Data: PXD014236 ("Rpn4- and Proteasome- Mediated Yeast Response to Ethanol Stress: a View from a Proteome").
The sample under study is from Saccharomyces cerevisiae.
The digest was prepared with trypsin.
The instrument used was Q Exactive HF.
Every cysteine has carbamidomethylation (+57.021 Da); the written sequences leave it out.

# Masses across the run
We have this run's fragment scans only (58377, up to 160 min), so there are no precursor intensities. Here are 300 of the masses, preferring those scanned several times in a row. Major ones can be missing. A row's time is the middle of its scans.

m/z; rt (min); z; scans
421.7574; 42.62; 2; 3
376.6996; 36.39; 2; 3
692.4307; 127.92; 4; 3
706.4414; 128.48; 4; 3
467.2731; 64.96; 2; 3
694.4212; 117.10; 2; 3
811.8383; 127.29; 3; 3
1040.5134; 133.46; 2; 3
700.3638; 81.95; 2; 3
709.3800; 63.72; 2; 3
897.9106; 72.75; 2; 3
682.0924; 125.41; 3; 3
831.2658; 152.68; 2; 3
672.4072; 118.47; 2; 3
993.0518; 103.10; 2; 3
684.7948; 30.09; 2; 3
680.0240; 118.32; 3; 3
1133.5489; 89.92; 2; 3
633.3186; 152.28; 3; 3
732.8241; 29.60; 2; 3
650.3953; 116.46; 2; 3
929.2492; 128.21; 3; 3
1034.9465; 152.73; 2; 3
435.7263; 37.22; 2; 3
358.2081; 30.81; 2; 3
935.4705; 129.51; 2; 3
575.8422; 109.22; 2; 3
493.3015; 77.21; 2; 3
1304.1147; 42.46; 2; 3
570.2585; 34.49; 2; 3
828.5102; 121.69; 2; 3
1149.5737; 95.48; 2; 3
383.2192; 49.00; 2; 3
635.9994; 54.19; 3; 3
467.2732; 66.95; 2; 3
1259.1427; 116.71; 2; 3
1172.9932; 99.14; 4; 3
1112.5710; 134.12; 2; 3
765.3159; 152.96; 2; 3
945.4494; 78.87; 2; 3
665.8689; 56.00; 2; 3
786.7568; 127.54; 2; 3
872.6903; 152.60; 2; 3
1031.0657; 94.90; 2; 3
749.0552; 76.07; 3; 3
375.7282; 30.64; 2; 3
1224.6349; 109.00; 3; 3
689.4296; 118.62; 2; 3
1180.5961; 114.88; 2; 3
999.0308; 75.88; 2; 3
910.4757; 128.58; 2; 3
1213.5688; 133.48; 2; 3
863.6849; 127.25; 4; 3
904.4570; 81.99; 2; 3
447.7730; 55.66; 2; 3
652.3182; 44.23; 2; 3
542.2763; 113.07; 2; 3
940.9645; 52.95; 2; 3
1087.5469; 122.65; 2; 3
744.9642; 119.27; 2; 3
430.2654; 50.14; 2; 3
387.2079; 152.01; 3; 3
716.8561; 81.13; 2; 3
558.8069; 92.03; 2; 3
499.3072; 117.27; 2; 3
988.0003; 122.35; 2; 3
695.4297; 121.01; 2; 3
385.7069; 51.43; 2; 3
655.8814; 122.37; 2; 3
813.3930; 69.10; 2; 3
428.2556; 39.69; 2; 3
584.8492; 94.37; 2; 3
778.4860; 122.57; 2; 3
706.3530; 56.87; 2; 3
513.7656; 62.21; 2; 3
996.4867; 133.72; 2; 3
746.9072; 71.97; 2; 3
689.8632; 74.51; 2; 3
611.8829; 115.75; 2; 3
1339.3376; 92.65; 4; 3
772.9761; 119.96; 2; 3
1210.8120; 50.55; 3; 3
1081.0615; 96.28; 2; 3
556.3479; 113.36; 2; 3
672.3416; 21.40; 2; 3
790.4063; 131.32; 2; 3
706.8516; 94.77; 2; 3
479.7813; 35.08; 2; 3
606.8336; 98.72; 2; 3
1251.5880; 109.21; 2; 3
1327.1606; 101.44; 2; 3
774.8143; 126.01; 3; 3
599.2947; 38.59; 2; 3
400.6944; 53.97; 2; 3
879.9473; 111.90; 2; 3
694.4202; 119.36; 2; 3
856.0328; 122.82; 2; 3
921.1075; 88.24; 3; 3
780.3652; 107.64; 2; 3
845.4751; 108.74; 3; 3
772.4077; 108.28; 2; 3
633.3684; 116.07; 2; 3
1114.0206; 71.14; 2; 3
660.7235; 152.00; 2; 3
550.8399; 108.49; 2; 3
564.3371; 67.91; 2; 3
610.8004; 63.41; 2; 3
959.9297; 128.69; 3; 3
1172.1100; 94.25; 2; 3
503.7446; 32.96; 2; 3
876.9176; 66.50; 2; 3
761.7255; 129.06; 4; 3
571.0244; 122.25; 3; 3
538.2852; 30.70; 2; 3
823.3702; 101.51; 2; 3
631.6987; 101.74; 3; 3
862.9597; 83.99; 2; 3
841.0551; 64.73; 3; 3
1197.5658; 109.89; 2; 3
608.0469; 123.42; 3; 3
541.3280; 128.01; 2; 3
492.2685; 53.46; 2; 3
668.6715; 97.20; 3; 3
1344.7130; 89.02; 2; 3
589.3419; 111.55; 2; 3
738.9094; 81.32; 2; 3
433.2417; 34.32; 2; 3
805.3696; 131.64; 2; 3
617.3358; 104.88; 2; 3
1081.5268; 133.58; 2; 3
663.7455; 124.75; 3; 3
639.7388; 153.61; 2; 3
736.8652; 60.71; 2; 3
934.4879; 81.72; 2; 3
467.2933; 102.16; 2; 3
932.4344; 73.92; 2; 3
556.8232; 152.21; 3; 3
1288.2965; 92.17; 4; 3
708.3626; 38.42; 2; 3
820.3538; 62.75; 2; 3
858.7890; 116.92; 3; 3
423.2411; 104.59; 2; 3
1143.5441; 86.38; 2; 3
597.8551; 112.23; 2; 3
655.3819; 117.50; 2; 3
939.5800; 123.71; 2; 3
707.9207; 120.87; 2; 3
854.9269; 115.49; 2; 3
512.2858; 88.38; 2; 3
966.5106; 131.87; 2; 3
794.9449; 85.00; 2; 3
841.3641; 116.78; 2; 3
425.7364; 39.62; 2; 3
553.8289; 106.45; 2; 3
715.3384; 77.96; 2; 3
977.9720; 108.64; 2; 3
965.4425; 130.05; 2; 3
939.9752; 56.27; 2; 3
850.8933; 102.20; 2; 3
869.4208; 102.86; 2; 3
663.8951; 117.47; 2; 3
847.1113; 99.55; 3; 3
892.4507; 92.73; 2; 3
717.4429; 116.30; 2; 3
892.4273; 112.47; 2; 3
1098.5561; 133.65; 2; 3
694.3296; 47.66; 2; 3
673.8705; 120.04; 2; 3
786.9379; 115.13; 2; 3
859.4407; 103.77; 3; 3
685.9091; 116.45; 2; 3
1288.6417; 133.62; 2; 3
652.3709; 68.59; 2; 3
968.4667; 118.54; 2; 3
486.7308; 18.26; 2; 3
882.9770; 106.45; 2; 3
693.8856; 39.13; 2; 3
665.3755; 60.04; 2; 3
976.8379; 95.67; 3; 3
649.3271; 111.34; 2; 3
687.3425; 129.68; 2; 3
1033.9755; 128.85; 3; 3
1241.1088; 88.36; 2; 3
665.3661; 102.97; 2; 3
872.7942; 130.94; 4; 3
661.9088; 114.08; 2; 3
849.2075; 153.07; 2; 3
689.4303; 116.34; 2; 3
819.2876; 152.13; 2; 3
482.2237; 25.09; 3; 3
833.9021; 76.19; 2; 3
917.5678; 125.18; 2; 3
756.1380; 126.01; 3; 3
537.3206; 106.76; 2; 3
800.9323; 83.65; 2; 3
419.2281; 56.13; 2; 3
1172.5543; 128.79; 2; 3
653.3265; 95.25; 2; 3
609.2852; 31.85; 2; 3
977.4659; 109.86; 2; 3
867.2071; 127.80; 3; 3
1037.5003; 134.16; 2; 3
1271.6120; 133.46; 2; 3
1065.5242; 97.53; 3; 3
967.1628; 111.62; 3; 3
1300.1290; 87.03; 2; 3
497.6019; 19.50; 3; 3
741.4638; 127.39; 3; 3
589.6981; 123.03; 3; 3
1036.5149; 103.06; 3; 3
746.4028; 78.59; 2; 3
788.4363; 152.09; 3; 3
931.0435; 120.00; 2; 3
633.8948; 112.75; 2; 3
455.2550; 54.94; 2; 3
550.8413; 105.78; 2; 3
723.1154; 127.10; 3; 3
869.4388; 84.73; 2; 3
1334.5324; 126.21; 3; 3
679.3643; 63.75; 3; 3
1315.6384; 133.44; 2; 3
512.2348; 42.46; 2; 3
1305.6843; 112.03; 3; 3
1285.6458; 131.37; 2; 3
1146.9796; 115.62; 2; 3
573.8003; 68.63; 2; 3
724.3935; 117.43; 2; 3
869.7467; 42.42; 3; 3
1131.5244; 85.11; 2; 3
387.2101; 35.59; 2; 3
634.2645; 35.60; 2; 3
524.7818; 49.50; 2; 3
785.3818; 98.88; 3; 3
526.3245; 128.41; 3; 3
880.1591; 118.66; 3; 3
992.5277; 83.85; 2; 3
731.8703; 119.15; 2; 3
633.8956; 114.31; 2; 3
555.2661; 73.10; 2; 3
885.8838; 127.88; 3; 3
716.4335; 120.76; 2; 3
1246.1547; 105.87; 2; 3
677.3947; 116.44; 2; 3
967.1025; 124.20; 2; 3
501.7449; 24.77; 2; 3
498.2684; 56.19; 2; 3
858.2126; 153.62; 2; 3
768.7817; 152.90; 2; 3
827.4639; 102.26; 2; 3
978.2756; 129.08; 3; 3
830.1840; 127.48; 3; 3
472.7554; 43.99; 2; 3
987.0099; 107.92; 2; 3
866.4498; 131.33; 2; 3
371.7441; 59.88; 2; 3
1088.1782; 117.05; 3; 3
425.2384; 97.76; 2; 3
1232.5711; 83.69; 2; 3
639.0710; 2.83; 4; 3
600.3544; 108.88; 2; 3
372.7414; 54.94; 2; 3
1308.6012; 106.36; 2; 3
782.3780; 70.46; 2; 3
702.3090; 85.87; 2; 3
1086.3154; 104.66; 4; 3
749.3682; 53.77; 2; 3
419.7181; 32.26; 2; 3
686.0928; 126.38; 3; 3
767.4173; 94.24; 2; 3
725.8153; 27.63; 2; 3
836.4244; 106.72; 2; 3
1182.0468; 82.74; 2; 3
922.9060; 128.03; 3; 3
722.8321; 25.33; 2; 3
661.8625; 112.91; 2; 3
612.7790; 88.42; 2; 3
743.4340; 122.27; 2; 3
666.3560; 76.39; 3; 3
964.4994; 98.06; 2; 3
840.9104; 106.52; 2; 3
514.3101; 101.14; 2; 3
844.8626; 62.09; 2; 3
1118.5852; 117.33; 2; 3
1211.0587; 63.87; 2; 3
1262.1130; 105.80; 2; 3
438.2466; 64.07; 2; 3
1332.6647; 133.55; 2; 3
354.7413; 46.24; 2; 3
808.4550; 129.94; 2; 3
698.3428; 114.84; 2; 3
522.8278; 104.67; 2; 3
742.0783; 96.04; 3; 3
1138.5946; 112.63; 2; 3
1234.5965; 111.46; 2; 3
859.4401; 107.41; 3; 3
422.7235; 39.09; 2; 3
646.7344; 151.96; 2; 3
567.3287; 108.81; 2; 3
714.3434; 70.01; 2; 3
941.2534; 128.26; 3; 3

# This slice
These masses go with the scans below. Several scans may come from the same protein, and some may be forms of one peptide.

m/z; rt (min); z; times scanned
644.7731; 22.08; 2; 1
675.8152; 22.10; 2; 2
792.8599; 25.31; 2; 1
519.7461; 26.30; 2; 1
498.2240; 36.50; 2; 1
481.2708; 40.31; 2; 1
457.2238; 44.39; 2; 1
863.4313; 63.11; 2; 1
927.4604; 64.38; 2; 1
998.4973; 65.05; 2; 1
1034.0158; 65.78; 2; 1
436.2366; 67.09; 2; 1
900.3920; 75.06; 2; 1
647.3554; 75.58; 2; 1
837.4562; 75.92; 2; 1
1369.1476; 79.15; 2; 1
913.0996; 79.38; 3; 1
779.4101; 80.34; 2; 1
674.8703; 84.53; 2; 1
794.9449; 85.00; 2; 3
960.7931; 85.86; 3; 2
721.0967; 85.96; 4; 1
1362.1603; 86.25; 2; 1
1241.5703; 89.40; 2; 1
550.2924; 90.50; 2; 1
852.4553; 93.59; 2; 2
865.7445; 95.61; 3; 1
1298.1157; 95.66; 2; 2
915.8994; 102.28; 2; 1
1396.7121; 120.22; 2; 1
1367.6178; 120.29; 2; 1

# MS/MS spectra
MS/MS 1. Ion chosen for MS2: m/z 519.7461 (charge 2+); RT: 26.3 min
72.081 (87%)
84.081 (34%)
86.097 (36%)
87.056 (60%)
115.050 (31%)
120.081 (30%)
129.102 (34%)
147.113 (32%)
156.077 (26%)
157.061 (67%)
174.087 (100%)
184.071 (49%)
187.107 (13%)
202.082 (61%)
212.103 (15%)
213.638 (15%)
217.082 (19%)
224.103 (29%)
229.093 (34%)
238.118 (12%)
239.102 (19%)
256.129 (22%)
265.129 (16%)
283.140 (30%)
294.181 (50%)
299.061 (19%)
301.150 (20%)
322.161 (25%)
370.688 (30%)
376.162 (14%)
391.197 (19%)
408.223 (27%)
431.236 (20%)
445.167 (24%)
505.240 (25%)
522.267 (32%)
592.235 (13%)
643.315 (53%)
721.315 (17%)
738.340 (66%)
ID: NSVSENNFK 0.99
Protein: Heat shock protein SSA4 (SSA4, P22202)
Peak labels: 174.087 [a2+]; 72.081 [immonium V]; 738.340 [y6+]; 202.082 [b2+]; 87.056 [a1+]; 294.181 [y2+]; 184.071 [b2-H2O+]; 84.081 [immonium K-NH3]; 129.102 [y1-H2O+]; 229.093 [internal NN]; 147.113 [y1+]; 522.267 [y4+]; 120.081 [immonium F]; 283.140 [b3-H2O+]; 408.223 [y3+]; 505.240 [y4-NH3+]; 445.167 [internal SENN]; 301.150 [b3+]; 217.082 [internal SE]; 391.197 [y3-NH3+]; 721.315 [y6-NH3+]; 376.162 [internal NNF]; 187.107 [internal SV]

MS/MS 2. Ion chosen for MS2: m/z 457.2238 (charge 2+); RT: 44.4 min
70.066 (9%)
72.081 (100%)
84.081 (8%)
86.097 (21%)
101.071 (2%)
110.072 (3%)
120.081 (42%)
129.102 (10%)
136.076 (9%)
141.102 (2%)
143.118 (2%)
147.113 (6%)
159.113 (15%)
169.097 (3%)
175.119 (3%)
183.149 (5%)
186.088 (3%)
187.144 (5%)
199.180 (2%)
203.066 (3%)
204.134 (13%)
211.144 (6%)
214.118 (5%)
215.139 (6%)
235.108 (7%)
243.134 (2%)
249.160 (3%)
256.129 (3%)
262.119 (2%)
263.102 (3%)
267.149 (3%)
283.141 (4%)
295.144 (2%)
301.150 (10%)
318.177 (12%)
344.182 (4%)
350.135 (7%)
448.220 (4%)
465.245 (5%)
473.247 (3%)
ID: VSDFFNGK 0.95
Protein: Heat shock protein SSA4 (SSA4, P22202) (or a close relative)
Peak labels: 72.081 [immonium V]; 120.081 [immonium F]; 159.113 [a2+]; 204.134 [y2+]; 318.177 [y3+]; 301.150 [y3-NH3+]; 129.102 [y1-H2O+]; 84.081 [immonium K-NH3]; 235.108 [internal DF-CO]; 350.135 [internal SDF]; 147.113 [y1+]; 465.245 [y4+]; 448.220 [parent-H2O++]; 267.149 [internal FF-CO]; 169.097 [b2-H2O+]; 203.066 [internal SD]; 263.102 [internal DF]; 295.144 [internal FF]; 262.119 [internal FN]

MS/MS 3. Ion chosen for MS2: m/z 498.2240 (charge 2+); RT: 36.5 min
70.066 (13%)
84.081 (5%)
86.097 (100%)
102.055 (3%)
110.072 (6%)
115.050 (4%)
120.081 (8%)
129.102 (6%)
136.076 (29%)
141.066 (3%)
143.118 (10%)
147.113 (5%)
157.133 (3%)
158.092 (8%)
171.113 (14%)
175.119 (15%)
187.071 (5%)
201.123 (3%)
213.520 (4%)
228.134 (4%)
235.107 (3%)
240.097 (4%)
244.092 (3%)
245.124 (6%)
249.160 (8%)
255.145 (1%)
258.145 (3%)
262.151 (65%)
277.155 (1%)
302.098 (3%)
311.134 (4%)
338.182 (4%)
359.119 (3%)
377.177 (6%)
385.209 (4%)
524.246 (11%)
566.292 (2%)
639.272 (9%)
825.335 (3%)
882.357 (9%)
ID: LGGEDFDSR 0.99
Protein: Heat shock protein SSA4 (SSA4, P22202)
Peak labels: 86.097 [immonium L/I]; 262.151 [y2+]; 175.119 [y1+]; 171.113 [b2+]; 524.246 [y4+]; 143.118 [a2+]; 639.272 [y5+]; 882.357 [y8+]; 158.092 [y1-NH3+]; 120.081 [immonium F]; 245.124 [y2-NH3+]; 377.177 [y3+]; 187.071 [internal GE]; 115.050 [internal GG]; 228.134 [b3+]; 311.134 [y5-H2O++]; 102.055 [immonium E]; 825.335 [y7+]; 359.119 [internal GGED]; 302.098 [internal GED]; 244.092 [internal GGE]

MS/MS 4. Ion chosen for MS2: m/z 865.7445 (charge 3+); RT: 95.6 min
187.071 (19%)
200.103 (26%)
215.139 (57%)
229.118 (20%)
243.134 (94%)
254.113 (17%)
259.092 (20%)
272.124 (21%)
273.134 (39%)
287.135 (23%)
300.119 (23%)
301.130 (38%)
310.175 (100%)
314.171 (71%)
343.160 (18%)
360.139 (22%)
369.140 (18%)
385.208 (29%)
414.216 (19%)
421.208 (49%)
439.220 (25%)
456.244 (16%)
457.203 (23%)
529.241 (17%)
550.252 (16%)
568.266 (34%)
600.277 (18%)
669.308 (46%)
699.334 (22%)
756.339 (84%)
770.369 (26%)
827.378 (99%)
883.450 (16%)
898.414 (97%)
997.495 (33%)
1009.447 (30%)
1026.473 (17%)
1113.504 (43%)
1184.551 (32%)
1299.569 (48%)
ID: LEAAAQDAINWLDASQAASTEEYK 0.99
Protein: Heat shock protein SSA4 (SSA4, P22202)
Peak labels: 310.175 [y2+]; 827.378 [y7+]; 898.414 [y8+]; 243.134 [b2+]; 756.339 [y6+]; 314.171 [b3+]; 215.139 [a2+]; 421.208 [y3-H2O+]; 1299.569 [y12+]; 669.308 [y5+]; 1113.504 [y10+]; 273.134 [internal NW-CO]; 301.130 [internal NW]; 568.266 [y4+]; 997.495 [b10+]; 1184.551 [y11+]; 1009.447 [y9-NH3+]; 385.208 [b4+]; 770.369 [b8+]; 200.103 [internal AQ]; 439.220 [y3+]; 287.135 [internal ASQ]; 360.139 [internal TEE]; 699.334 [b7+]; 272.124 [internal EAA]; 229.118 [internal LD]; 259.092 [internal EE]; 187.071 [internal DA]; 414.216 [internal INW]; 343.160 [internal EAAA]; 254.113 [internal EAA-H2O]; 1026.473 [y9+]; 529.241 [internal NWLD]; 456.244 [b5+]; 883.450 [b9+]; 550.252 [y4-H2O+]

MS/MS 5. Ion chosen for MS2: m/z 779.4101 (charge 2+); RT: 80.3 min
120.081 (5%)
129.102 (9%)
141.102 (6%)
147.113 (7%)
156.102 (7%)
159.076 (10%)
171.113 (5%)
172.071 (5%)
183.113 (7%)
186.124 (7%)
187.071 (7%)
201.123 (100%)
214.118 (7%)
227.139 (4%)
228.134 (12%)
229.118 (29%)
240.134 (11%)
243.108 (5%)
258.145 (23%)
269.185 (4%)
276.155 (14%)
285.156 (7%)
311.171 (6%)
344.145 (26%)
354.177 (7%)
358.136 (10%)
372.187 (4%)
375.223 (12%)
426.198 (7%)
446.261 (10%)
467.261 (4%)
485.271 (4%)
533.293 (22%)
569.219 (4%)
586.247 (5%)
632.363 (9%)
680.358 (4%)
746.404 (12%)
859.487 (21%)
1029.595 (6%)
ID: DIDANGILNVSAVEK 0.99
Protein: Heat shock protein SSA4 (SSA4, P22202)
Peak labels: 201.123 [a2+]; 229.118 [b2+]; 344.145 [b3+]; 258.145 [y2-H2O+]; 533.293 [y5+]; 859.487 [y8+]; 276.155 [y2+]; 746.404 [y7+]; 375.223 [y3+]; 228.134 [internal LN]; 358.136 [internal DANG]; 446.261 [y4+]; 159.076 [internal SA]; 129.102 [y1-H2O+]; 632.363 [y6+]; 147.113 [y1+]; 214.118 [internal NV]; 285.156 [internal NGI]; 187.071 [internal DA]; 186.124 [internal NV-CO]; 1029.595 [y10+]; 172.071 [internal NG]; 586.247 [b6+]; 171.113 [internal GI]; 243.108 [internal ANG]; 569.219 [b6-NH3+]; 372.187 [internal NVSA]

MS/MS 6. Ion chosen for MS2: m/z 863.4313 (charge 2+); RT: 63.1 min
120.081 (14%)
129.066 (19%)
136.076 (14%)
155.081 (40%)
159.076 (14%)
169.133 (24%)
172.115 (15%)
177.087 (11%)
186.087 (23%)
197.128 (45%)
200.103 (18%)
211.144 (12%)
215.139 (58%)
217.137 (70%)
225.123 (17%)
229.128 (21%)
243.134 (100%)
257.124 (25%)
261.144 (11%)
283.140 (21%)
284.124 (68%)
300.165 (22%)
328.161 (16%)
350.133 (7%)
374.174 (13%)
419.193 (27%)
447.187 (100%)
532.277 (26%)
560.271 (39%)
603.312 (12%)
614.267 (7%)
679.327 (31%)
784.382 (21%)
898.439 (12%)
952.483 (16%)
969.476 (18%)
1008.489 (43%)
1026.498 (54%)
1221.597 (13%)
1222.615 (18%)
ID: EILSGFHNAGPVAGAGAAS 0.90
Protein: Large ribosomal subunit protein P1B (RPP1B, P10622)
Peak labels: 243.134 [b2+]; 215.139 [a2+]; 1026.498 [b10+]; 1008.489 [b10-H2O+]; 257.124 [internal AGAG]; 186.087 [internal GAG]; 200.103 [internal AGA]; 1222.615 [b12+]; 969.476 [b9+]; 225.123 [b2-H2O+]; 120.081 [immonium F]; 159.076 [y2-H2O+]; 898.439 [b8+]; 603.312 [y8+]; 177.087 [y2+]

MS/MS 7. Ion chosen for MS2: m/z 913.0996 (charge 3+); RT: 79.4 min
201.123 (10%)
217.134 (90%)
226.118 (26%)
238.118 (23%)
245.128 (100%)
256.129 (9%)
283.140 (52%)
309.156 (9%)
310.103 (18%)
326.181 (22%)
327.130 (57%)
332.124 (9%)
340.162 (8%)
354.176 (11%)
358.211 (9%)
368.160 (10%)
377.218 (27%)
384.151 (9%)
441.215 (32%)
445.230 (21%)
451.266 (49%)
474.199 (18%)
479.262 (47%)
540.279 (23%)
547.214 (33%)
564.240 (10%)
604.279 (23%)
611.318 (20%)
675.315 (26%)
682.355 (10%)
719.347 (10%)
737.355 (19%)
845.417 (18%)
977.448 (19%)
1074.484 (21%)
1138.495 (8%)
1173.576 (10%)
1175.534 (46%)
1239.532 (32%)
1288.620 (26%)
ID: FYGAAGGAPGAGPVPGAGAGPTGAPDNGPTVE 0.60
Protein: Heat shock protein SSA4 (SSA4, P22202), if the peptide is right
Peak labels: 445.230 [y4+]; 977.448 [b12+]; 368.160 [b3+]; 1173.576 [b14+]; 340.162 [a3+]

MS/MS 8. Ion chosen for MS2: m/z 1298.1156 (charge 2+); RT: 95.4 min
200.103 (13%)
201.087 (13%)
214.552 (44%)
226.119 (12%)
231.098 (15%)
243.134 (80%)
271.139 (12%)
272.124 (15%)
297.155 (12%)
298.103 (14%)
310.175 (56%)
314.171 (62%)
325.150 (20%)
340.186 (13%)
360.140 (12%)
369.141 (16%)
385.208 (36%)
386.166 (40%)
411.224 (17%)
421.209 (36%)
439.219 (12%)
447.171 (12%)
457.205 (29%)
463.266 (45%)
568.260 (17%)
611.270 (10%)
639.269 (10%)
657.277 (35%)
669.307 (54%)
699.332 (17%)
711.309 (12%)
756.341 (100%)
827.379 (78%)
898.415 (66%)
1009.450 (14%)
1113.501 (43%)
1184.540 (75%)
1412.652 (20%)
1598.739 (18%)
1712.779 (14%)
The same neutral mass as scan 4, in a different charge state and at about the same time. Recurring here: that scan's y3+, y4+, y5+, y6+, y7+, y8+, y10+ and y11+.
ID: LEAAAQDAINWLDASQAASTEEYK 0.99
Protein: Heat shock protein SSA4 (SSA4, P22202)
Peak labels: 756.341 [y6+]; 243.134 [b2+]; 827.379 [y7+]; 1184.540 [y11+]; 898.415 [y8+]; 314.171 [b3+]; 310.175 [y2+]; 669.307 [y5+]; 1113.501 [y10+]; 386.166 [internal AAQD]; 421.209 [y3-H2O+]; 385.208 [b4+]; 1412.652 [y13+]; 1598.739 [y14+]; 699.332 [b7+]; 568.260 [y4+]; 272.124 [internal EAA]; 231.098 [internal TE]; 1712.779 [y15+]; 1009.450 [y9-NH3+]; 201.087 [internal EA]; 200.103 [internal AQ]; 360.140 [internal TEE]; 439.219 [y3+]; 447.171 [internal STEE]; 271.139 [internal AAQ]

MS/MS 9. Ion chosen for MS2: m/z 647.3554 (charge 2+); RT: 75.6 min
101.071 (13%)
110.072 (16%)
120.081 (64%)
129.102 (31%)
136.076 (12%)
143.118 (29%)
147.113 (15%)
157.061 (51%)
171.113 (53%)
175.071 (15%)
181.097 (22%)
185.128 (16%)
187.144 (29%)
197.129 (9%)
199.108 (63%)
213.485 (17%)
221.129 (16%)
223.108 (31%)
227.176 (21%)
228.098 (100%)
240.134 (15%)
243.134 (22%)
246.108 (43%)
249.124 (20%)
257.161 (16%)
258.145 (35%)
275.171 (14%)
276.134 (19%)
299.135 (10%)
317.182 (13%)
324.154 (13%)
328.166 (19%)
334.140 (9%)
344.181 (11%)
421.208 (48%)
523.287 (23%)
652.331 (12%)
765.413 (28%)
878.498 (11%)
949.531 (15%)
ID: SSAVAILETFQK 0.99
Protein: Superoxide dismutase 1 copper chaperone (CCS1, P40202)
Peak labels: 228.098 [b3-H2O+]; 120.081 [immonium F]; 171.113 [internal AV]; 157.061 [b2-H2O+]; 246.108 [b3+]; 258.145 [y2-NH3+]; 129.102 [y1-H2O+]; 143.118 [internal AV-CO]; 765.413 [y6+]; 523.287 [y4+]; 243.134 [internal LE]; 227.176 [internal IL]; 249.124 [internal TF]; 276.134 [internal FQ]; 221.129 [internal TF-CO]; 257.161 [y2-H2O+]; 185.128 [internal AI]; 175.071 [b2+]; 949.531 [y8+]; 147.113 [y1+]; 275.171 [y2+]; 101.071 [immonium Q]; 652.331 [y5+]; 878.498 [y7+]; 344.181 [internal LET]

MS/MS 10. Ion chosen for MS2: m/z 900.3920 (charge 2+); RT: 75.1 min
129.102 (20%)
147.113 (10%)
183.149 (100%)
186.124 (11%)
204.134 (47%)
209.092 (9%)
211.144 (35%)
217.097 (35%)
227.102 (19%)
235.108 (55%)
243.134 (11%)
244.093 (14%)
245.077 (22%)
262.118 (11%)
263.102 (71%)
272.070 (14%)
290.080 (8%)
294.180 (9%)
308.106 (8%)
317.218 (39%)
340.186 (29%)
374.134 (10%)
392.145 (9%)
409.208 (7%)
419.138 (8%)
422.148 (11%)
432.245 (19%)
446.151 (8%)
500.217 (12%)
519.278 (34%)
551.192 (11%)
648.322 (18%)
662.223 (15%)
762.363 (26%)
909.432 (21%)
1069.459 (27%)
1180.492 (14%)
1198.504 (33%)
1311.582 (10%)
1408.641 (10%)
ID: FDEPIECFNESDLGK 0.99
Protein: Superoxide dismutase 1 copper chaperone (CCS1, P40202)
Peak labels: 183.149 [internal PI-CO]; 263.102 [b2+]; 235.108 [a2+]; 204.134 [y2+]; 317.218 [y3+]; 211.144 [internal PI]; 519.278 [y5+]; 1198.504 [y10+]; 340.186 [internal EPI]; 1069.459 [y9+]; 762.363 [y7+]; 245.077 [internal DE]; 909.432 [y8+]; 129.102 [y1-H2O+]; 227.102 [internal EP]; 432.245 [y4+]; 648.322 [y6+]; 1180.492 [y10-H2O+]; 272.070 [internal EC-H2O]; 244.093 [internal NE]; 500.217 [internal PIEC]; 262.118 [internal FN]; 186.124 [y2-H2O+]; 422.148 [internal CFN]; 243.134 [internal IE]; 551.192 [internal ECFN]; 147.113 [y1+]; 374.134 [b3-H2O+]; 1408.641 [y12+]; 1311.582 [y11+]; 209.092 [internal EP-H2O]; 392.145 [b3+]; 446.151 [internal NESD]; 290.080 [internal EC]; 308.106 [internal CF]

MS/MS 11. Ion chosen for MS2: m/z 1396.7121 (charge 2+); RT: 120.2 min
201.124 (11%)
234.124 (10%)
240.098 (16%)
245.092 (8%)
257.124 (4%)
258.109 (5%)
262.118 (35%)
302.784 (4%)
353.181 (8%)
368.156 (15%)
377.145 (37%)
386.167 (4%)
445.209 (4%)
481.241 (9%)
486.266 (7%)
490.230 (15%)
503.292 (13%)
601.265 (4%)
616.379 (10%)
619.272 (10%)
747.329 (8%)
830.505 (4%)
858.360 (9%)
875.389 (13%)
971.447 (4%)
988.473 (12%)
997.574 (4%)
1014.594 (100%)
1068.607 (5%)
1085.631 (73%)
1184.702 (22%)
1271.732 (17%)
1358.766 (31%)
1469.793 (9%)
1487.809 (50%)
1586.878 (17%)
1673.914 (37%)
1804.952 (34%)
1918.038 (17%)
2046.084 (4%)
ID: NFDIEQQIMSVESSVAPSTIINTLR 0.99
Protein: Superoxide dismutase 1 copper chaperone (CCS1, P40202)
Peak labels: 1014.594 [y9+]; 1085.631 [y10+]; 1487.809 [y14+]; 1673.914 [y16+]; 377.145 [b3+]; 262.118 [b2+]; 1804.952 [y17+]; 1358.766 [y13+]; 1184.702 [y11+]; 1918.038 [y18+]; 1586.878 [y15+]; 1271.732 [y12+]; 240.098 [internal EQ-H2O]; 490.230 [b4+]; 368.156 [internal EQQ-H2O]; 875.389 [b7+]; 503.292 [y4+]; 988.473 [b8+]; 616.379 [y5+]; 619.272 [b5+]; 234.124 [a2+]; 1469.793 [y14-H2O+]; 858.360 [b7-NH3+]; 747.329 [b6+]; 245.092 [b2-NH3+]; 486.266 [y4-NH3+]; 258.109 [internal EQ]; 1068.607 [y10-NH3+]; 997.574 [y9-NH3+]; 257.124 [internal QQ]; 386.167 [internal EQQ]; 830.505 [y7+]; 601.265 [b5-H2O+]; 2046.084 [y19+]; 971.447 [b8-NH3+]

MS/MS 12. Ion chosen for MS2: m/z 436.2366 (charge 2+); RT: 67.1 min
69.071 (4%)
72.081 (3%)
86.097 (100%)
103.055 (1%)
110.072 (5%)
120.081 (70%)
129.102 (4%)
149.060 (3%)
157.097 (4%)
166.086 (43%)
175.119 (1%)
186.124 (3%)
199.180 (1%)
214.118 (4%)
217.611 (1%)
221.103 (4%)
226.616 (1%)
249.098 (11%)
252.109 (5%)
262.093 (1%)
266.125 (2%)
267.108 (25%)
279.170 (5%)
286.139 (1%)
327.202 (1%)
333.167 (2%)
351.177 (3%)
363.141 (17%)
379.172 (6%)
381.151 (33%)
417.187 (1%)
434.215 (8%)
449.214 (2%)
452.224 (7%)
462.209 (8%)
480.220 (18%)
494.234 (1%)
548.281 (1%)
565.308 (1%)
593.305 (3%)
ID: EHNVLIF 0.95
Protein: Heat shock protein SSA4 (SSA4, P22202) (or a close relative)
Peak labels: 86.097 [immonium L/I]; 120.081 [immonium F]; 166.086 [y1+]; 381.151 [b3+]; 267.108 [b2+]; 480.220 [b4+]; 363.141 [b3-H2O+]; 249.098 [b2-H2O+]; 462.209 [b4-H2O+]; 452.224 [a4+]; 110.072 [immonium H]; 252.109 [internal HN]; 279.170 [y2+]; 214.118 [internal NV]; 72.081 [immonium V]; 593.305 [b5+]; 351.177 [internal HNV]; 186.124 [internal NV-CO]; 327.202 [internal NVL]; 565.308 [a5+]

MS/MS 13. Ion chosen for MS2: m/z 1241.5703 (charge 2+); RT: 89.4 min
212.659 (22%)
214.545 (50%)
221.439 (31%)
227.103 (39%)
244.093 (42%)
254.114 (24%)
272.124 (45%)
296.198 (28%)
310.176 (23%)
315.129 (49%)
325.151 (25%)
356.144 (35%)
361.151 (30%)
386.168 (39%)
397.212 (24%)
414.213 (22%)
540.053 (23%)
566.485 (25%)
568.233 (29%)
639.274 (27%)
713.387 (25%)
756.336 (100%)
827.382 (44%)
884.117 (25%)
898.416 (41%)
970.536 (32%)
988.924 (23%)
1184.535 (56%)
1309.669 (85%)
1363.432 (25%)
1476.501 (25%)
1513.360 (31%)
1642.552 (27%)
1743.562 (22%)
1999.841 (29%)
Against scan 4, this peptide measures about 113.09 Da lighter. Shared peaks include that scan's y2+, y6+, y7+, y8+ and y11+. Moved by the same mass: scan 4's b4+ to 272.124 (b3+ here).
ID: EAAAQDAINWLDASQAASTEEYK 0.90
Protein: Heat shock protein SSA4 (SSA4, P22202)
Peak labels: 756.336 [y6+]; 1184.535 [y11+]; 315.129 [internal AQD]; 272.124 [b3+]; 827.382 [y7+]; 898.416 [y8+]; 386.168 [internal AAQD]; 568.233 [b6-H2O+]; 639.274 [b7-H2O+]; 325.151 [b4-H2O+]; 254.114 [b3-H2O+]; 310.176 [y2+]; 414.213 [internal INW]

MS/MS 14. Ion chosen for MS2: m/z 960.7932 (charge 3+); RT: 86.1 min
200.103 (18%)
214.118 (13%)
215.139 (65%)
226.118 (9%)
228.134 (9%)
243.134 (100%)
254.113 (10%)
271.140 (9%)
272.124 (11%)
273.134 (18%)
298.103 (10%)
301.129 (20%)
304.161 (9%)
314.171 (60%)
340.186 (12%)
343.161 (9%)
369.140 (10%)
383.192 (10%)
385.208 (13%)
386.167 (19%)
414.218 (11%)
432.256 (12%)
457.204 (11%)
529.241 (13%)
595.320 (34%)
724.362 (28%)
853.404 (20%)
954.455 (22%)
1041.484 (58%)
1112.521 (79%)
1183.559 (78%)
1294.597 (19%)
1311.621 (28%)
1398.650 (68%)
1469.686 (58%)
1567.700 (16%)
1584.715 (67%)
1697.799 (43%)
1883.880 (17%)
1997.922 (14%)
Relative to scan 8, this peptide measures about 285.14 Da heavier. The peaks in common include that scan's b2+, b3+ and b4+. Shifted by that mass: scan 8's y2+ to 595.320 (y4+ here), y3+ to 724.362 (y5+ here), y4+ to 853.404 (y6+ here), y5+ to 954.455 (y7+ here), y6+ to 1041.484 (y8+ here).
ID: LEAAAQDAINWLDASQAASTEEYKER 0.99
Protein: Heat shock protein SSA4 (SSA4, P22202)
Peak labels: 243.134 [b2+]; 1112.521 [y9+]; 1398.650 [y12+]; 1584.715 [y14+]; 215.139 [a2+]; 314.171 [b3+]; 1469.686 [y13+]; 1041.484 [y8+]; 1697.799 [b16+]; 595.320 [y4+]; 1311.621 [y11+]; 724.362 [y5+]; 954.455 [y7+]; 853.404 [y6+]; 301.129 [internal NW]; 386.167 [internal AAQD]; 1294.597 [y11-NH3+]; 273.134 [internal NW-CO]; 200.103 [internal AQ]; 1883.880 [y16+]; 1567.700 [y14-NH3+]; 1997.922 [y17+]; 385.208 [b4+]; 214.118 [internal AAA]; 529.241 [internal NWLD]; 432.256 [y3+]; 272.124 [internal EAA]; 254.113 [internal EAA-H2O]; 228.134 [internal IN]; 271.140 [internal AAQ]; 343.161 [internal EAAA]; 304.161 [y2+]

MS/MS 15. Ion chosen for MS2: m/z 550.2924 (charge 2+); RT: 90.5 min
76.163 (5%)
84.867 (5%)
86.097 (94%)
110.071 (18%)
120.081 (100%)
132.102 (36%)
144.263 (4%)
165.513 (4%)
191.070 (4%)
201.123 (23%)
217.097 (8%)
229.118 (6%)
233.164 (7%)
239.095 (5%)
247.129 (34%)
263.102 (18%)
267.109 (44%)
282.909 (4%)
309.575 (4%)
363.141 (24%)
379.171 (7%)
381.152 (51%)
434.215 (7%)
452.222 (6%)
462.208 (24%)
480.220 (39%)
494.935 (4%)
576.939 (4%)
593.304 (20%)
Relative to scan 12, this peptide measures about 228.11 Da heavier. Recurring here: that scan's b2+, b3+, b4+ and b5+.
ID: EHNVLIFDL 0.99
Protein: Heat shock protein SSA4 (SSA4, P22202) (or a close relative)
Peak labels: 120.081 [immonium F]; 86.097 [immonium L/I]; 381.152 [b3+]; 267.109 [b2+]; 480.220 [b4+]; 132.102 [y1+]; 247.129 [y2+]; 462.208 [b4-H2O+]; 363.141 [b3-H2O+]; 593.304 [b5+]; 263.102 [internal FD]; 110.071 [immonium H]; 452.222 [a4+]; 229.118 [y2-H2O+]

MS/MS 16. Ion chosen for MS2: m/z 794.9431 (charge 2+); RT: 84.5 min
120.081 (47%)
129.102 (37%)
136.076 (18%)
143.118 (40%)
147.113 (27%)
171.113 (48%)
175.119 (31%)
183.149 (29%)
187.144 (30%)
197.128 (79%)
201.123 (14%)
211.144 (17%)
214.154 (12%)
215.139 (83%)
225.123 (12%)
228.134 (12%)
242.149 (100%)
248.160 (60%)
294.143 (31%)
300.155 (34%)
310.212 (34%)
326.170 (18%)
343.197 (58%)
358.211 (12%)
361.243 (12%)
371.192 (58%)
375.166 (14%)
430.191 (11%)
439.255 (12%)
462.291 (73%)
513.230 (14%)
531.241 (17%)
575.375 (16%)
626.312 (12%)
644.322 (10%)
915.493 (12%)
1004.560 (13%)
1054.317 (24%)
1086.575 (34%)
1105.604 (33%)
ID: AGLEITSDNLLTITK 0.99
Protein: Large ribosomal subunit protein P1B (RPP1B, P10622)
Peak labels: 242.149 [b3+]; 462.291 [y4+]; 248.160 [y2+]; 343.197 [a4+]; 371.192 [b4+]; 129.102 [y1-H2O+]; 300.155 [internal GLE]; 1105.604 [y10+]; 147.113 [y1+]; 575.375 [y5+]; 1004.560 [y9+]; 214.154 [a3+]; 361.243 [y3+]; 430.191 [internal SDNL]

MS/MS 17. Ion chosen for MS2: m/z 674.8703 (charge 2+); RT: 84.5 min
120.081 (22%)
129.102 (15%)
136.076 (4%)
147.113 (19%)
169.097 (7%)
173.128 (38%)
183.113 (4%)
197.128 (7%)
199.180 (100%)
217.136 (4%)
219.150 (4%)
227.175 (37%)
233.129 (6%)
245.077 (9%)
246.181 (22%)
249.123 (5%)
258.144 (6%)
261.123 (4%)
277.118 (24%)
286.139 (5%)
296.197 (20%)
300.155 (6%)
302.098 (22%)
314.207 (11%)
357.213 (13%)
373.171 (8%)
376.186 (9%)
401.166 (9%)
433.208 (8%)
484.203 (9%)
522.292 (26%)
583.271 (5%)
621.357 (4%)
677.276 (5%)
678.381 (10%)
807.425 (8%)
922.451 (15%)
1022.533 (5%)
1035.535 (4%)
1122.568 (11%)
ID: LLSIDEGVFEVK 0.99
Protein: Heat shock protein SSA4 (SSA4, P22202) (or a close relative)
Peak labels: 199.180 [a2+]; 227.175 [b2+]; 522.292 [y4+]; 277.118 [internal FE]; 120.081 [immonium F]; 302.098 [internal DEG]; 246.181 [y2+]; 296.197 [b3-H2O+]; 147.113 [y1+]; 922.451 [y8+]; 129.102 [y1-H2O+]; 357.213 [y3-H2O+]; 314.207 [b3+]; 1122.568 [y10+]; 678.381 [y6+]; 401.166 [internal DEGV]; 376.186 [internal VFE]; 245.077 [internal DE]; 807.425 [y7+]; 433.208 [internal EGVF]; 286.139 [internal EGV]; 249.123 [internal FE-CO]; 1035.535 [y9+]; 621.357 [y5+]

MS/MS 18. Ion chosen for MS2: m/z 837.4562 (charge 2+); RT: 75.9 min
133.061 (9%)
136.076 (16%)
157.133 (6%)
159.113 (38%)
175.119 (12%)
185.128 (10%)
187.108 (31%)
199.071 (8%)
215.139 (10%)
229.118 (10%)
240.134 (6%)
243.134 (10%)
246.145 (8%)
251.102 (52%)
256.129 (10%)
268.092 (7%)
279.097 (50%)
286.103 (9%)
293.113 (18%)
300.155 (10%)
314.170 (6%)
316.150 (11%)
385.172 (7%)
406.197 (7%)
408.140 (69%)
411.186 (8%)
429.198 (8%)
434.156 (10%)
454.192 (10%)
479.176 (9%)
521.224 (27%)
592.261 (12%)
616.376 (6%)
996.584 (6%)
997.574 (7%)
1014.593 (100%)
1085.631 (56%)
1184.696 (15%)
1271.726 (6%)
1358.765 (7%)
Against scan 11, the neutral mass is about 1118.51 Da lighter. Shared peaks include that scan's y5+, y9+, y10+, y11+, y12+ and y13+.
ID: SVESSVAPSTIINTLR 0.99
Protein: Superoxide dismutase 1 copper chaperone (CCS1, P40202)
Peak labels: 1014.593 [y9+]; 1085.631 [y10+]; 159.113 [a2+]; 187.108 [b2+]; 1184.696 [y11+]; 175.119 [y1+]; 316.150 [b3+]; 215.139 [internal TI]; 256.129 [internal APS]; 229.118 [internal VE]; 385.172 [b4-H2O+]; 997.574 [y9-NH3+]; 1358.765 [y13+]; 616.376 [y5+]; 1271.726 [y12+]; 996.584 [y9-H2O+]

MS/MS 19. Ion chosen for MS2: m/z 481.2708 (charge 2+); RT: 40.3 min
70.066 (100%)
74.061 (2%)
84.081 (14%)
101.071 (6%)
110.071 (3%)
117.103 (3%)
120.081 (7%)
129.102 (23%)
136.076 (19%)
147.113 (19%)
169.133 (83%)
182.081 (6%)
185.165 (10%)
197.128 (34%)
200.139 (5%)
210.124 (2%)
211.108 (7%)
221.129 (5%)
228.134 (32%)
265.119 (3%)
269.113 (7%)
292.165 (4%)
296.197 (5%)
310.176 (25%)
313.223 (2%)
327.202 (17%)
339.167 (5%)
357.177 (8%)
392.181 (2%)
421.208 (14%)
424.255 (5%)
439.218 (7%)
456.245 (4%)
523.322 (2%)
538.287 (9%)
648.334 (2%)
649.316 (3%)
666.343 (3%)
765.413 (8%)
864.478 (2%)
ID: PVVQVEYK 0.99
Protein: Heat shock protein SSA4 (SSA4, P22202) (or a close relative)
Peak labels: 70.066 [immonium P]; 169.133 [a2+]; 197.128 [b2+]; 228.134 [internal VQ]; 310.176 [y2+]; 129.102 [y1-H2O+]; 147.113 [y1+]; 136.076 [immonium Y]; 327.202 [internal VVQ]; 84.081 [immonium K-NH3]; 421.208 [y3-H2O+]; 538.287 [y4+]; 357.177 [internal QVE]; 765.413 [y6+]; 439.218 [y3+]; 101.071 [immonium Q]; 424.255 [b4+]; 339.167 [internal QVE-H2O]; 200.139 [internal VQ-CO]; 296.197 [b3+]; 456.245 [internal VQVE]; 292.165 [y2-H2O+]; 649.316 [y5-NH3+]; 666.343 [y5+]; 648.334 [y5-H2O+]; 523.322 [b5+]; 864.478 [y7+]; 392.181 [internal VEY]

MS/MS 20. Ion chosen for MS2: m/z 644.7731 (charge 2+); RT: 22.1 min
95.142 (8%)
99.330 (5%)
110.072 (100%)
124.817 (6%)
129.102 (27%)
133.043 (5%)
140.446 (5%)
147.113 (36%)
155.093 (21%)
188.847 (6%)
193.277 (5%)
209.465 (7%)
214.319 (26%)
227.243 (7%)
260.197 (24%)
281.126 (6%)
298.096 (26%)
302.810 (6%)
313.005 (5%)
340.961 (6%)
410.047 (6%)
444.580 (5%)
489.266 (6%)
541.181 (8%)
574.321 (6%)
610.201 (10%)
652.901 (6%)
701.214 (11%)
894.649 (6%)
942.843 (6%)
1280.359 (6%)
ID: HCENCVNDIK 0.99
Protein: Superoxide dismutase 1 copper chaperone (CCS1, P40202)
Peak labels: 110.072 [immonium H]; 147.113 [y1+]; 129.102 [y1-H2O+]; 298.096 [b2+]; 260.197 [y2+]; 701.214 [b5+]; 541.181 [b4+]; 489.266 [y4+]; 133.043 [immonium C(cam)]

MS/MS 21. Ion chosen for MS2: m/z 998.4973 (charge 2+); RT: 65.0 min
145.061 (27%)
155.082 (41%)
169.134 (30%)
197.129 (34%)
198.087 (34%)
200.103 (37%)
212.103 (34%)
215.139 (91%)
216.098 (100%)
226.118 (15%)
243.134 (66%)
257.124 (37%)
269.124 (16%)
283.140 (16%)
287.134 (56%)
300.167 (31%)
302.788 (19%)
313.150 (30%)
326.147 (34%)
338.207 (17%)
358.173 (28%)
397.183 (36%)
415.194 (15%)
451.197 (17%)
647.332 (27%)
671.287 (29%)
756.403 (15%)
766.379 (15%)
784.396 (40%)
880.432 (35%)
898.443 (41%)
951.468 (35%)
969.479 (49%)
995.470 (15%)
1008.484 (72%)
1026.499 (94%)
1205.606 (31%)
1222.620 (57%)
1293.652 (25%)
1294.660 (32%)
Against scan 6, this peptide measures about 270.13 Da heavier. The peaks in common include that scan's b2+, b8+, b9+, b10+ and b12+.
ID: EILSGFHNAGPVAGAGAASGAAA 0.90
Protein: Large ribosomal subunit protein P1B (RPP1B, P10622)
Peak labels: 216.098 [internal ASG]; 1026.499 [b10+]; 215.139 [a2+]; 1008.484 [b10-H2O+]; 243.134 [b2+]; 1222.620 [b12+]; 287.134 [internal GAAS]; 969.479 [b9+]; 898.443 [b8+]; 155.082 [internal GP]; 784.396 [b7+]; 200.103 [internal AGA]; 257.124 [internal AGAG]; 880.432 [b8-H2O+]; 951.468 [b9-H2O+]; 198.087 [internal ASG-H2O]; 197.129 [internal PV]; 1294.660 [b13+ isotope]; 1205.606 [b12-NH3+]; 169.134 [internal PV-CO]; 358.173 [y5-H2O+]; 145.061 [internal SG]; 647.332 [b6+]; 1293.652 [b13+]; 338.207 [b3-H2O+]; 226.118 [internal AGP]; 756.403 [a7+]; 766.379 [b7-H2O+]

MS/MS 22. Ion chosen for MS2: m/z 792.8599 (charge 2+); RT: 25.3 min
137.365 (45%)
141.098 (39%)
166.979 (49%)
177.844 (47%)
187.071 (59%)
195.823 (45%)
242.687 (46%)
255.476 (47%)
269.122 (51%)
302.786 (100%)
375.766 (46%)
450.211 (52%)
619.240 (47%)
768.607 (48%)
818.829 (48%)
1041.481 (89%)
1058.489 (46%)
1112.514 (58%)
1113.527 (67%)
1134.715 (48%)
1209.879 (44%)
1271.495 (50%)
ID: DASQAASTEEYKER 0.60
Protein: Heat shock protein SSA4 (SSA4, P22202), if the peptide is right
Peak labels: 1041.481 [y8+]; 1113.527 [y9+ isotope]; 187.071 [b2+]; 1112.514 [y9+]

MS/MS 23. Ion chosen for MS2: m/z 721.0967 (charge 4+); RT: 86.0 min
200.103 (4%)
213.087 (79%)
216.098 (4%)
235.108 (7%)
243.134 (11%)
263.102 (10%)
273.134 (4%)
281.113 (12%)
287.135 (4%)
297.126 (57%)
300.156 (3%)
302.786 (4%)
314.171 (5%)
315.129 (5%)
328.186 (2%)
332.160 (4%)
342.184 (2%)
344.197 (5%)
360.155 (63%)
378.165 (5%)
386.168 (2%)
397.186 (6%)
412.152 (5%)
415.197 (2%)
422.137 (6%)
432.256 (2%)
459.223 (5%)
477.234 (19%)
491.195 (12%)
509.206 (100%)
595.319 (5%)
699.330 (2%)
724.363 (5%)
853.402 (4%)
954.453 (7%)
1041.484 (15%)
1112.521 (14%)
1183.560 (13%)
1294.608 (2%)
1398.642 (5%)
ID: LEAAAQDAINWLDASQAASTEEYKER at M+1 0.90
Protein: Heat shock protein SSA4 (SSA4, P22202)
Peak labels: 1041.484 [y8+]; 1112.521 [y9+]; 243.134 [b2+]; 954.453 [y7+]; 724.363 [y5+]; 314.171 [b3+]; 595.319 [y4+]; 1398.642 [y12+]; 287.135 [y2-NH3+]; 853.402 [y6+]; 699.330 [b7+]; 432.256 [y3+]

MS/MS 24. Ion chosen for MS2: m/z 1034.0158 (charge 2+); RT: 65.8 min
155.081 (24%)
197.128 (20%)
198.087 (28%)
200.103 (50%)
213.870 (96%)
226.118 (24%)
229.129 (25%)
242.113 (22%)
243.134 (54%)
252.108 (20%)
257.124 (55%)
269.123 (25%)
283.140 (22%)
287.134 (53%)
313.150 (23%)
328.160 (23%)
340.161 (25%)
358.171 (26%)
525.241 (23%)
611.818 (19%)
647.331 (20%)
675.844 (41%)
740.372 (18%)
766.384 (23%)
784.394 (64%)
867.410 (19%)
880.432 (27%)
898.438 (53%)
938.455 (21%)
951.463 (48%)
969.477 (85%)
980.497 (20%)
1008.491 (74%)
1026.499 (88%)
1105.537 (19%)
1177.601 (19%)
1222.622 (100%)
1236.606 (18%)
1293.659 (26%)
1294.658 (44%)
Against scan 21, this peptide measures about 71.04 Da heavier. Shared peaks include that scan's b2+, b6+, b7+, b8+, b9+, b10+, b12+ and b13+.
ID: EILSGFHNAGPVAGAGAASGAAAA 0.90
Protein: Large ribosomal subunit protein P1B (RPP1B, P10622)
Peak labels: 1222.622 [b12+]; 1026.499 [b10+]; 969.477 [b9+]; 1008.491 [b10-H2O+]; 784.394 [b7+]; 257.124 [internal AGAG]; 243.134 [b2+]; 287.134 [internal GAAS]; 898.438 [b8+]; 200.103 [internal AGA]; 951.463 [b9-H2O+]; 675.844 [b14++]; 880.432 [b8-H2O+]; 1293.659 [b13+]; 340.161 [internal NAGP]; 226.118 [internal AGP]; 155.081 [internal GP]; 766.384 [b7-H2O+]; 252.108 [internal HN]; 647.331 [b6+]; 197.128 [internal PV]; 980.497 [b23-H2O++]; 611.818 [b12++]; 1105.537 [b11-H2O+]

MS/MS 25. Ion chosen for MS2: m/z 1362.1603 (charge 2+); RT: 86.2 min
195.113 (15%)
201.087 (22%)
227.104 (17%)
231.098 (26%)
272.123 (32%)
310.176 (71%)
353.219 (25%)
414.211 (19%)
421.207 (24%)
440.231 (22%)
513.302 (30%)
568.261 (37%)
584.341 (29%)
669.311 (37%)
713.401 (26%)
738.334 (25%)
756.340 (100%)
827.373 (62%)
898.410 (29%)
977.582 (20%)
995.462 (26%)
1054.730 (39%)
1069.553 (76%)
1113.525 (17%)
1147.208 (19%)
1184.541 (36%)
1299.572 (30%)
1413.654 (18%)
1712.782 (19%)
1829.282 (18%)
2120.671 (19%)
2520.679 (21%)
Relative to scan 8, this peptide measures about 128.09 Da heavier. Recurring here: that scan's y2+, y4+, y5+, y6+, y7+, y8+, y11+ and y15+. Shifted by that mass: that scan's b4+ to 513.302 (b5+ here).
ID: KLEAAAQDAINWLDASQAASTEEYK 0.99
Protein: Heat shock protein SSA4 (SSA4, P22202)
Peak labels: 756.340 [y6+]; 310.176 [y2+]; 827.373 [y7+]; 669.311 [y5+]; 568.261 [y4+]; 1184.541 [y11+]; 272.123 [internal EAA]; 1299.572 [y12+]; 513.302 [b5+]; 584.341 [b6+]; 898.410 [y8+]; 231.098 [internal TE]; 353.219 [b3-H2O+]; 738.334 [y6-H2O+]; 421.207 [y3-H2O+]; 201.087 [internal EA]; 414.211 [internal INW]; 1712.782 [y15+]

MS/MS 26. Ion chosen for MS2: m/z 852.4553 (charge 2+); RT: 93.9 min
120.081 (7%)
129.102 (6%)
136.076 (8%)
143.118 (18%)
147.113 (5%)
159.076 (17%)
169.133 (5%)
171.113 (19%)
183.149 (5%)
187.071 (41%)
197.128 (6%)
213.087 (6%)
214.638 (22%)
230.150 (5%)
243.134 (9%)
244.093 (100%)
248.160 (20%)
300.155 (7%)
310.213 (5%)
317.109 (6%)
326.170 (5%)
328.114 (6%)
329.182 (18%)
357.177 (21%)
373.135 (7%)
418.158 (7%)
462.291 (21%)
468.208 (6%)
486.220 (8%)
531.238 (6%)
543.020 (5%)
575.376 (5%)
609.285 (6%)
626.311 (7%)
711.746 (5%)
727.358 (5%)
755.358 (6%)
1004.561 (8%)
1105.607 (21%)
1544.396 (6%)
Relative to scan 16, the neutral mass is about 115.02 Da heavier. Recurring here: scan 16's y1+, y2+, y4+, y5+, y9+ and y10+. Shifted by that mass: that scan's b3+ to 357.177 (b4+ here), b4+ to 486.220 (b5+ here).
ID: DAGLEITSDNLLTITK 0.99
Protein: Large ribosomal subunit protein P1B (RPP1B, P10622)
Peak labels: 244.093 [b3+]; 187.071 [b2+]; 462.291 [y4+]; 1105.607 [y10+]; 357.177 [b4+]; 248.160 [y2+]; 171.113 [internal GL]; 143.118 [internal GL-CO]; 329.182 [a4+]; 159.076 [a2+]; 243.134 [internal LE]; 486.220 [b5+]; 1004.561 [y9+]; 300.155 [internal GLE]; 418.158 [internal TSDN]; 468.208 [b5-H2O+]; 317.109 [internal SDN]; 129.102 [y1-H2O+]; 575.376 [y5+]; 147.113 [y1+]; 230.150 [y2-H2O+]

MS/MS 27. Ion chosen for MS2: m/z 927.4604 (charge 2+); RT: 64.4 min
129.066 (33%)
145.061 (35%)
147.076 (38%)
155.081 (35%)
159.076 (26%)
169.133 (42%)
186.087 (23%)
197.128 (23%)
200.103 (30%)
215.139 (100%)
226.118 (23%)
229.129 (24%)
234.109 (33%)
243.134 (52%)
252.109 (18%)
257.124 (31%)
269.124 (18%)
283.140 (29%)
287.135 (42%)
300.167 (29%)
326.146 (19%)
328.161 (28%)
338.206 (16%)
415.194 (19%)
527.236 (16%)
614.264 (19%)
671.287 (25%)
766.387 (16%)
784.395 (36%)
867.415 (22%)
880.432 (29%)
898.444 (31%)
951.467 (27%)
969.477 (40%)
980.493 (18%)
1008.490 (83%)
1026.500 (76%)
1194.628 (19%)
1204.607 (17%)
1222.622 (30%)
Compared with scan 6, the neutral mass is about 128.06 Da heavier. Shared peaks include scan 6's b2+, b8+, b9+, b10+ and b12+.
ID: EILSGFHNAGPVAGAGAASGA 0.90
Protein: Large ribosomal subunit protein P1B (RPP1B, P10622)
Peak labels: 215.139 [a2+]; 1008.490 [b10-H2O+]; 1026.500 [b10+]; 243.134 [b2+]; 287.135 [y4-H2O+]; 169.133 [internal PV-CO]; 969.477 [b9+]; 147.076 [y2+]; 784.395 [b7+]; 145.061 [internal SG]; 155.081 [internal GP]; 129.066 [y2-H2O+]; 234.109 [y3+]; 898.444 [b8+]; 257.124 [internal AGAG]; 200.103 [internal AGA]; 1222.622 [b12+]; 880.432 [b8-H2O+]; 951.467 [b9-H2O+]; 159.076 [internal AS]; 197.128 [internal PV]; 186.087 [internal NA]; 226.118 [internal AGP]; 1194.628 [a12+]; 415.194 [y6-H2O+]; 252.109 [internal HN]; 1204.607 [b12-H2O+]; 338.206 [b3-H2O+]; 766.387 [b7-H2O+]

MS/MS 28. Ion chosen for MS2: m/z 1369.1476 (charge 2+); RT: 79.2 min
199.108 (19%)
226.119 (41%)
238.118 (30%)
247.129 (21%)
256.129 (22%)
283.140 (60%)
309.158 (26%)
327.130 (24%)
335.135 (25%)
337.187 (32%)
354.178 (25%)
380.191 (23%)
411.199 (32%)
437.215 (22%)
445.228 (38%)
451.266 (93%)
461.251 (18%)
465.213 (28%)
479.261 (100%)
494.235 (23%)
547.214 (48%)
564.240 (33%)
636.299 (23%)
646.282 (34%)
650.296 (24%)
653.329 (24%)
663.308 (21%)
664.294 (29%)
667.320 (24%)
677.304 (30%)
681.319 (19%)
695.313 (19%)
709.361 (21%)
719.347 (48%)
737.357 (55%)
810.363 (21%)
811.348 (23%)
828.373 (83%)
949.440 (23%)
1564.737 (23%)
ID: FYGAAGGAPGAGPVPGAGAGPTGAPDNGPTVE 0.60
Protein: Heat shock protein SSA4 (SSA4, P22202), if the peptide is right
Peak labels: 479.261 [internal PGAGPV]; 828.373 [y8+]; 283.140 [a2+]; 226.119 [internal GAP]; 445.228 [y4+]; 411.199 [internal PGAGAG]; 677.304 [b8-H2O+]; 238.118 [internal GPT-H2O]; 354.178 [internal PGAGA]; 667.320 [a8+]; 327.130 [internal PDN]; 380.191 [internal PGAGP]; 811.348 [y8-NH3+]; 1564.737 [y18+]; 256.129 [internal GPT]; 810.363 [y8-H2O+]; 247.129 [y2+]; 695.313 [b8+]

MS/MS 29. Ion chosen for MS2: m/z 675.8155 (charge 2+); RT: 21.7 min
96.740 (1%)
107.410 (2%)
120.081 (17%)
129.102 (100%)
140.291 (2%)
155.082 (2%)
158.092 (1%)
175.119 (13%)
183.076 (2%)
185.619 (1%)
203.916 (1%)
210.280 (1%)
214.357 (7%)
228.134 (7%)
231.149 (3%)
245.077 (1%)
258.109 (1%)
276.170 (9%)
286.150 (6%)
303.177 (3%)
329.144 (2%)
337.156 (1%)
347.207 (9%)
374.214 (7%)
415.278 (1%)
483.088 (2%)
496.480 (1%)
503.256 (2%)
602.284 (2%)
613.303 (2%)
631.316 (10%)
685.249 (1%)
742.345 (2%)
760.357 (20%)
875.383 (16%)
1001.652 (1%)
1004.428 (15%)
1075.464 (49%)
ID: FKAEDEQEAQR 0.99
Protein: Heat shock protein SSA4 (SSA4, P22202)
Peak labels: 1075.464 [y9+]; 760.357 [y6+]; 120.081 [immonium F]; 875.383 [y7+]; 1004.428 [y8+]; 175.119 [y1+]; 631.316 [y5+]; 276.170 [b2+]; 347.207 [b3+]; 374.214 [y3+]; 286.150 [y2-NH3+]; 303.177 [y2+]; 503.256 [y4+]; 742.345 [y6-H2O+]; 602.284 [y10++]; 613.303 [y5-H2O+]; 329.144 [internal QEA]; 245.077 [internal ED]; 258.109 [internal EQ]; 158.092 [y1-NH3+]

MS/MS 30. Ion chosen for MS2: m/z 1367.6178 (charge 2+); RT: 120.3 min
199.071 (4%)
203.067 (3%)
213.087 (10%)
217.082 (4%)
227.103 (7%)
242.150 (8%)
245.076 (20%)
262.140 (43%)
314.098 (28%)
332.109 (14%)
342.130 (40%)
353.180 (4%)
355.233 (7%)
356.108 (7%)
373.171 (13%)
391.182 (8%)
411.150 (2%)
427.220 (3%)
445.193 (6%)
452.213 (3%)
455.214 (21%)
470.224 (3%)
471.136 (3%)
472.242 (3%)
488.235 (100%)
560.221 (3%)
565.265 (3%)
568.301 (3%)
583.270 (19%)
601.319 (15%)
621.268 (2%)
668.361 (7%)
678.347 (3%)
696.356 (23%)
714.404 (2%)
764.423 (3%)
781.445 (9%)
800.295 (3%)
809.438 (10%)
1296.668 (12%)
ID: DSEIDEEDMFNLPDELQLLPEDK 0.90
Protein: Protein HGH1 (HGH1, P48362)
Peak labels: 488.235 [y4+]; 262.140 [y2+]; 342.130 [internal PDE]; 314.098 [b3-H2O+]; 696.356 [internal PDELQL]; 455.214 [internal LPDE]; 245.076 [internal DE]; 583.270 [internal PDELQ]; 601.319 [y5+]; 332.109 [b3+]; 373.171 [y3-H2O+]; 1296.668 [y11+]; 213.087 [internal PD]; 391.182 [y3+]; 242.150 [internal LQ]; 355.233 [internal LQL]; 227.103 [internal PE]; 445.193 [b4+]; 199.071 [internal SE-H2O]; 217.082 [internal SE]; 203.067 [b2+]; 560.221 [b5+]; 470.224 [y4-H2O+]; 800.295 [b7-H2O+]; 714.404 [y6+]

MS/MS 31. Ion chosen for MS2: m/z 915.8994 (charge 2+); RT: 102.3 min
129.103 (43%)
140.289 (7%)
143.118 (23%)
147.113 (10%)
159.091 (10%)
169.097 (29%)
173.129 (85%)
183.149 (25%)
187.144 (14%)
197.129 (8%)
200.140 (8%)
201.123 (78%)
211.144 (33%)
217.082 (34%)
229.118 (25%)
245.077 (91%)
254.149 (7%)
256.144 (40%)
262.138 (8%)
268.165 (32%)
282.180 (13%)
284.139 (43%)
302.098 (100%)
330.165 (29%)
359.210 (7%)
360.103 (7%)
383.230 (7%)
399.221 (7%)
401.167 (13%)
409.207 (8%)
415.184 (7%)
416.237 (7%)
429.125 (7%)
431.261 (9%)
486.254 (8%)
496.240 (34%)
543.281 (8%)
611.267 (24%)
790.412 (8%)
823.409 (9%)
ID: DEGLFSDEDLVDSFDK 0.99
Protein: Endoribonuclease YSH1 (YSH1, Q06224)
Peak labels: 302.098 [b3+]; 245.077 [b2+]; 129.103 [y1-H2O+]; 496.240 [y4+]; 217.082 [a2+]; 611.267 [y5+]; 147.113 [y1+]; 262.138 [y2+]; 409.207 [y3+]; 360.103 [internal DED]; 415.184 [b4+]

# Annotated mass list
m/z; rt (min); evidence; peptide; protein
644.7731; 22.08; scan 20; HCENCVNDIK; CCS1
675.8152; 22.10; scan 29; FKAEDEQEAQR; SSA4
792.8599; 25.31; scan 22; DASQAASTEEYKER (uncertain); SSA4, if the peptide is right
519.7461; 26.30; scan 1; NSVSENNFK; SSA4
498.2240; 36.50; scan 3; LGGEDFDSR; SSA4
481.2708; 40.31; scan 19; PVVQVEYK; SSA4 (or a close relative)
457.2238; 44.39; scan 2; VSDFFNGK; SSA4 (or a close relative)
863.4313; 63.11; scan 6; EILSGFHNAGPVAGAGAAS; RPP1B
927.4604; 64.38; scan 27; EILSGFHNAGPVAGAGAASGA; RPP1B
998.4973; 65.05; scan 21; EILSGFHNAGPVAGAGAASGAAA; RPP1B
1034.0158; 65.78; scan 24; EILSGFHNAGPVAGAGAASGAAAA; RPP1B
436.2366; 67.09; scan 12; EHNVLIF; SSA4 (or a close relative)
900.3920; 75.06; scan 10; FDEPIECFNESDLGK; CCS1
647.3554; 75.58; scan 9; SSAVAILETFQK; CCS1
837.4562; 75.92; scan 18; SVESSVAPSTIINTLR; CCS1
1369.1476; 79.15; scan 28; FYGAAGGAPGAGPVPGAGAGPTGAPDNGPTVE (uncertain); SSA4, if the peptide is right
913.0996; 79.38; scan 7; FYGAAGGAPGAGPVPGAGAGPTGAPDNGPTVE (uncertain); SSA4, if the peptide is right
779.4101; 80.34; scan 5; DIDANGILNVSAVEK; SSA4
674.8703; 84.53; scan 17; LLSIDEGVFEVK; SSA4 (or a close relative)
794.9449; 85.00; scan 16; AGLEITSDNLLTITK; RPP1B
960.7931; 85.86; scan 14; LEAAAQDAINWLDASQAASTEEYKER; SSA4
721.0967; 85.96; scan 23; LEAAAQDAINWLDASQAASTEEYKER at M+1; SSA4
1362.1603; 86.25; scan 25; KLEAAAQDAINWLDASQAASTEEYK; SSA4
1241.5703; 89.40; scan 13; EAAAQDAINWLDASQAASTEEYK; SSA4
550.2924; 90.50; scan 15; EHNVLIFDL; SSA4 (or a close relative)
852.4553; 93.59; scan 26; DAGLEITSDNLLTITK; RPP1B
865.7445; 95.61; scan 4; LEAAAQDAINWLDASQAASTEEYK; SSA4
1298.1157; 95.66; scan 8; LEAAAQDAINWLDASQAASTEEYK; SSA4
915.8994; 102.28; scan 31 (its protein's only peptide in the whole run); DEGLFSDEDLVDSFDK; YSH1 (rests on one peptide)
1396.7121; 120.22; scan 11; NFDIEQQIMSVESSVAPSTIINTLR; CCS1
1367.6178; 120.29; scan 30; DSEIDEEDMFNLPDELQLLPEDK; HGH1

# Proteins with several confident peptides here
- Scans 1, 2, 3, 4, 5, 8, 12, 13, 14, 15, 17, 19, 23, 25 and 29: 13 peptides of Heat shock protein SSA4 (SSA4, P22202). These scans cover residues 99-106, 190-198, 207-218, 226-234, 348-355, 477-491, 523-533, 549-557 and 567-593 of its 642 residues. 5 of the peptides could also come from a close relative. Scans 7, 22 and 28 may belong here too.
- Scans 6, 16, 21, 24, 26 and 27: 6 peptides of Large ribosomal subunit protein P1B (RPP1B, P10622). These scans cover residues 15-30 and 55-78 of its 106 residues.
- Scans 9, 10, 11, 18 and 20: 5 peptides of Superoxide dismutase 1 copper chaperone (CCS1, P40202). These scans cover residues 16-25, 38-62, 78-89 and 153-167 of its 249 residues.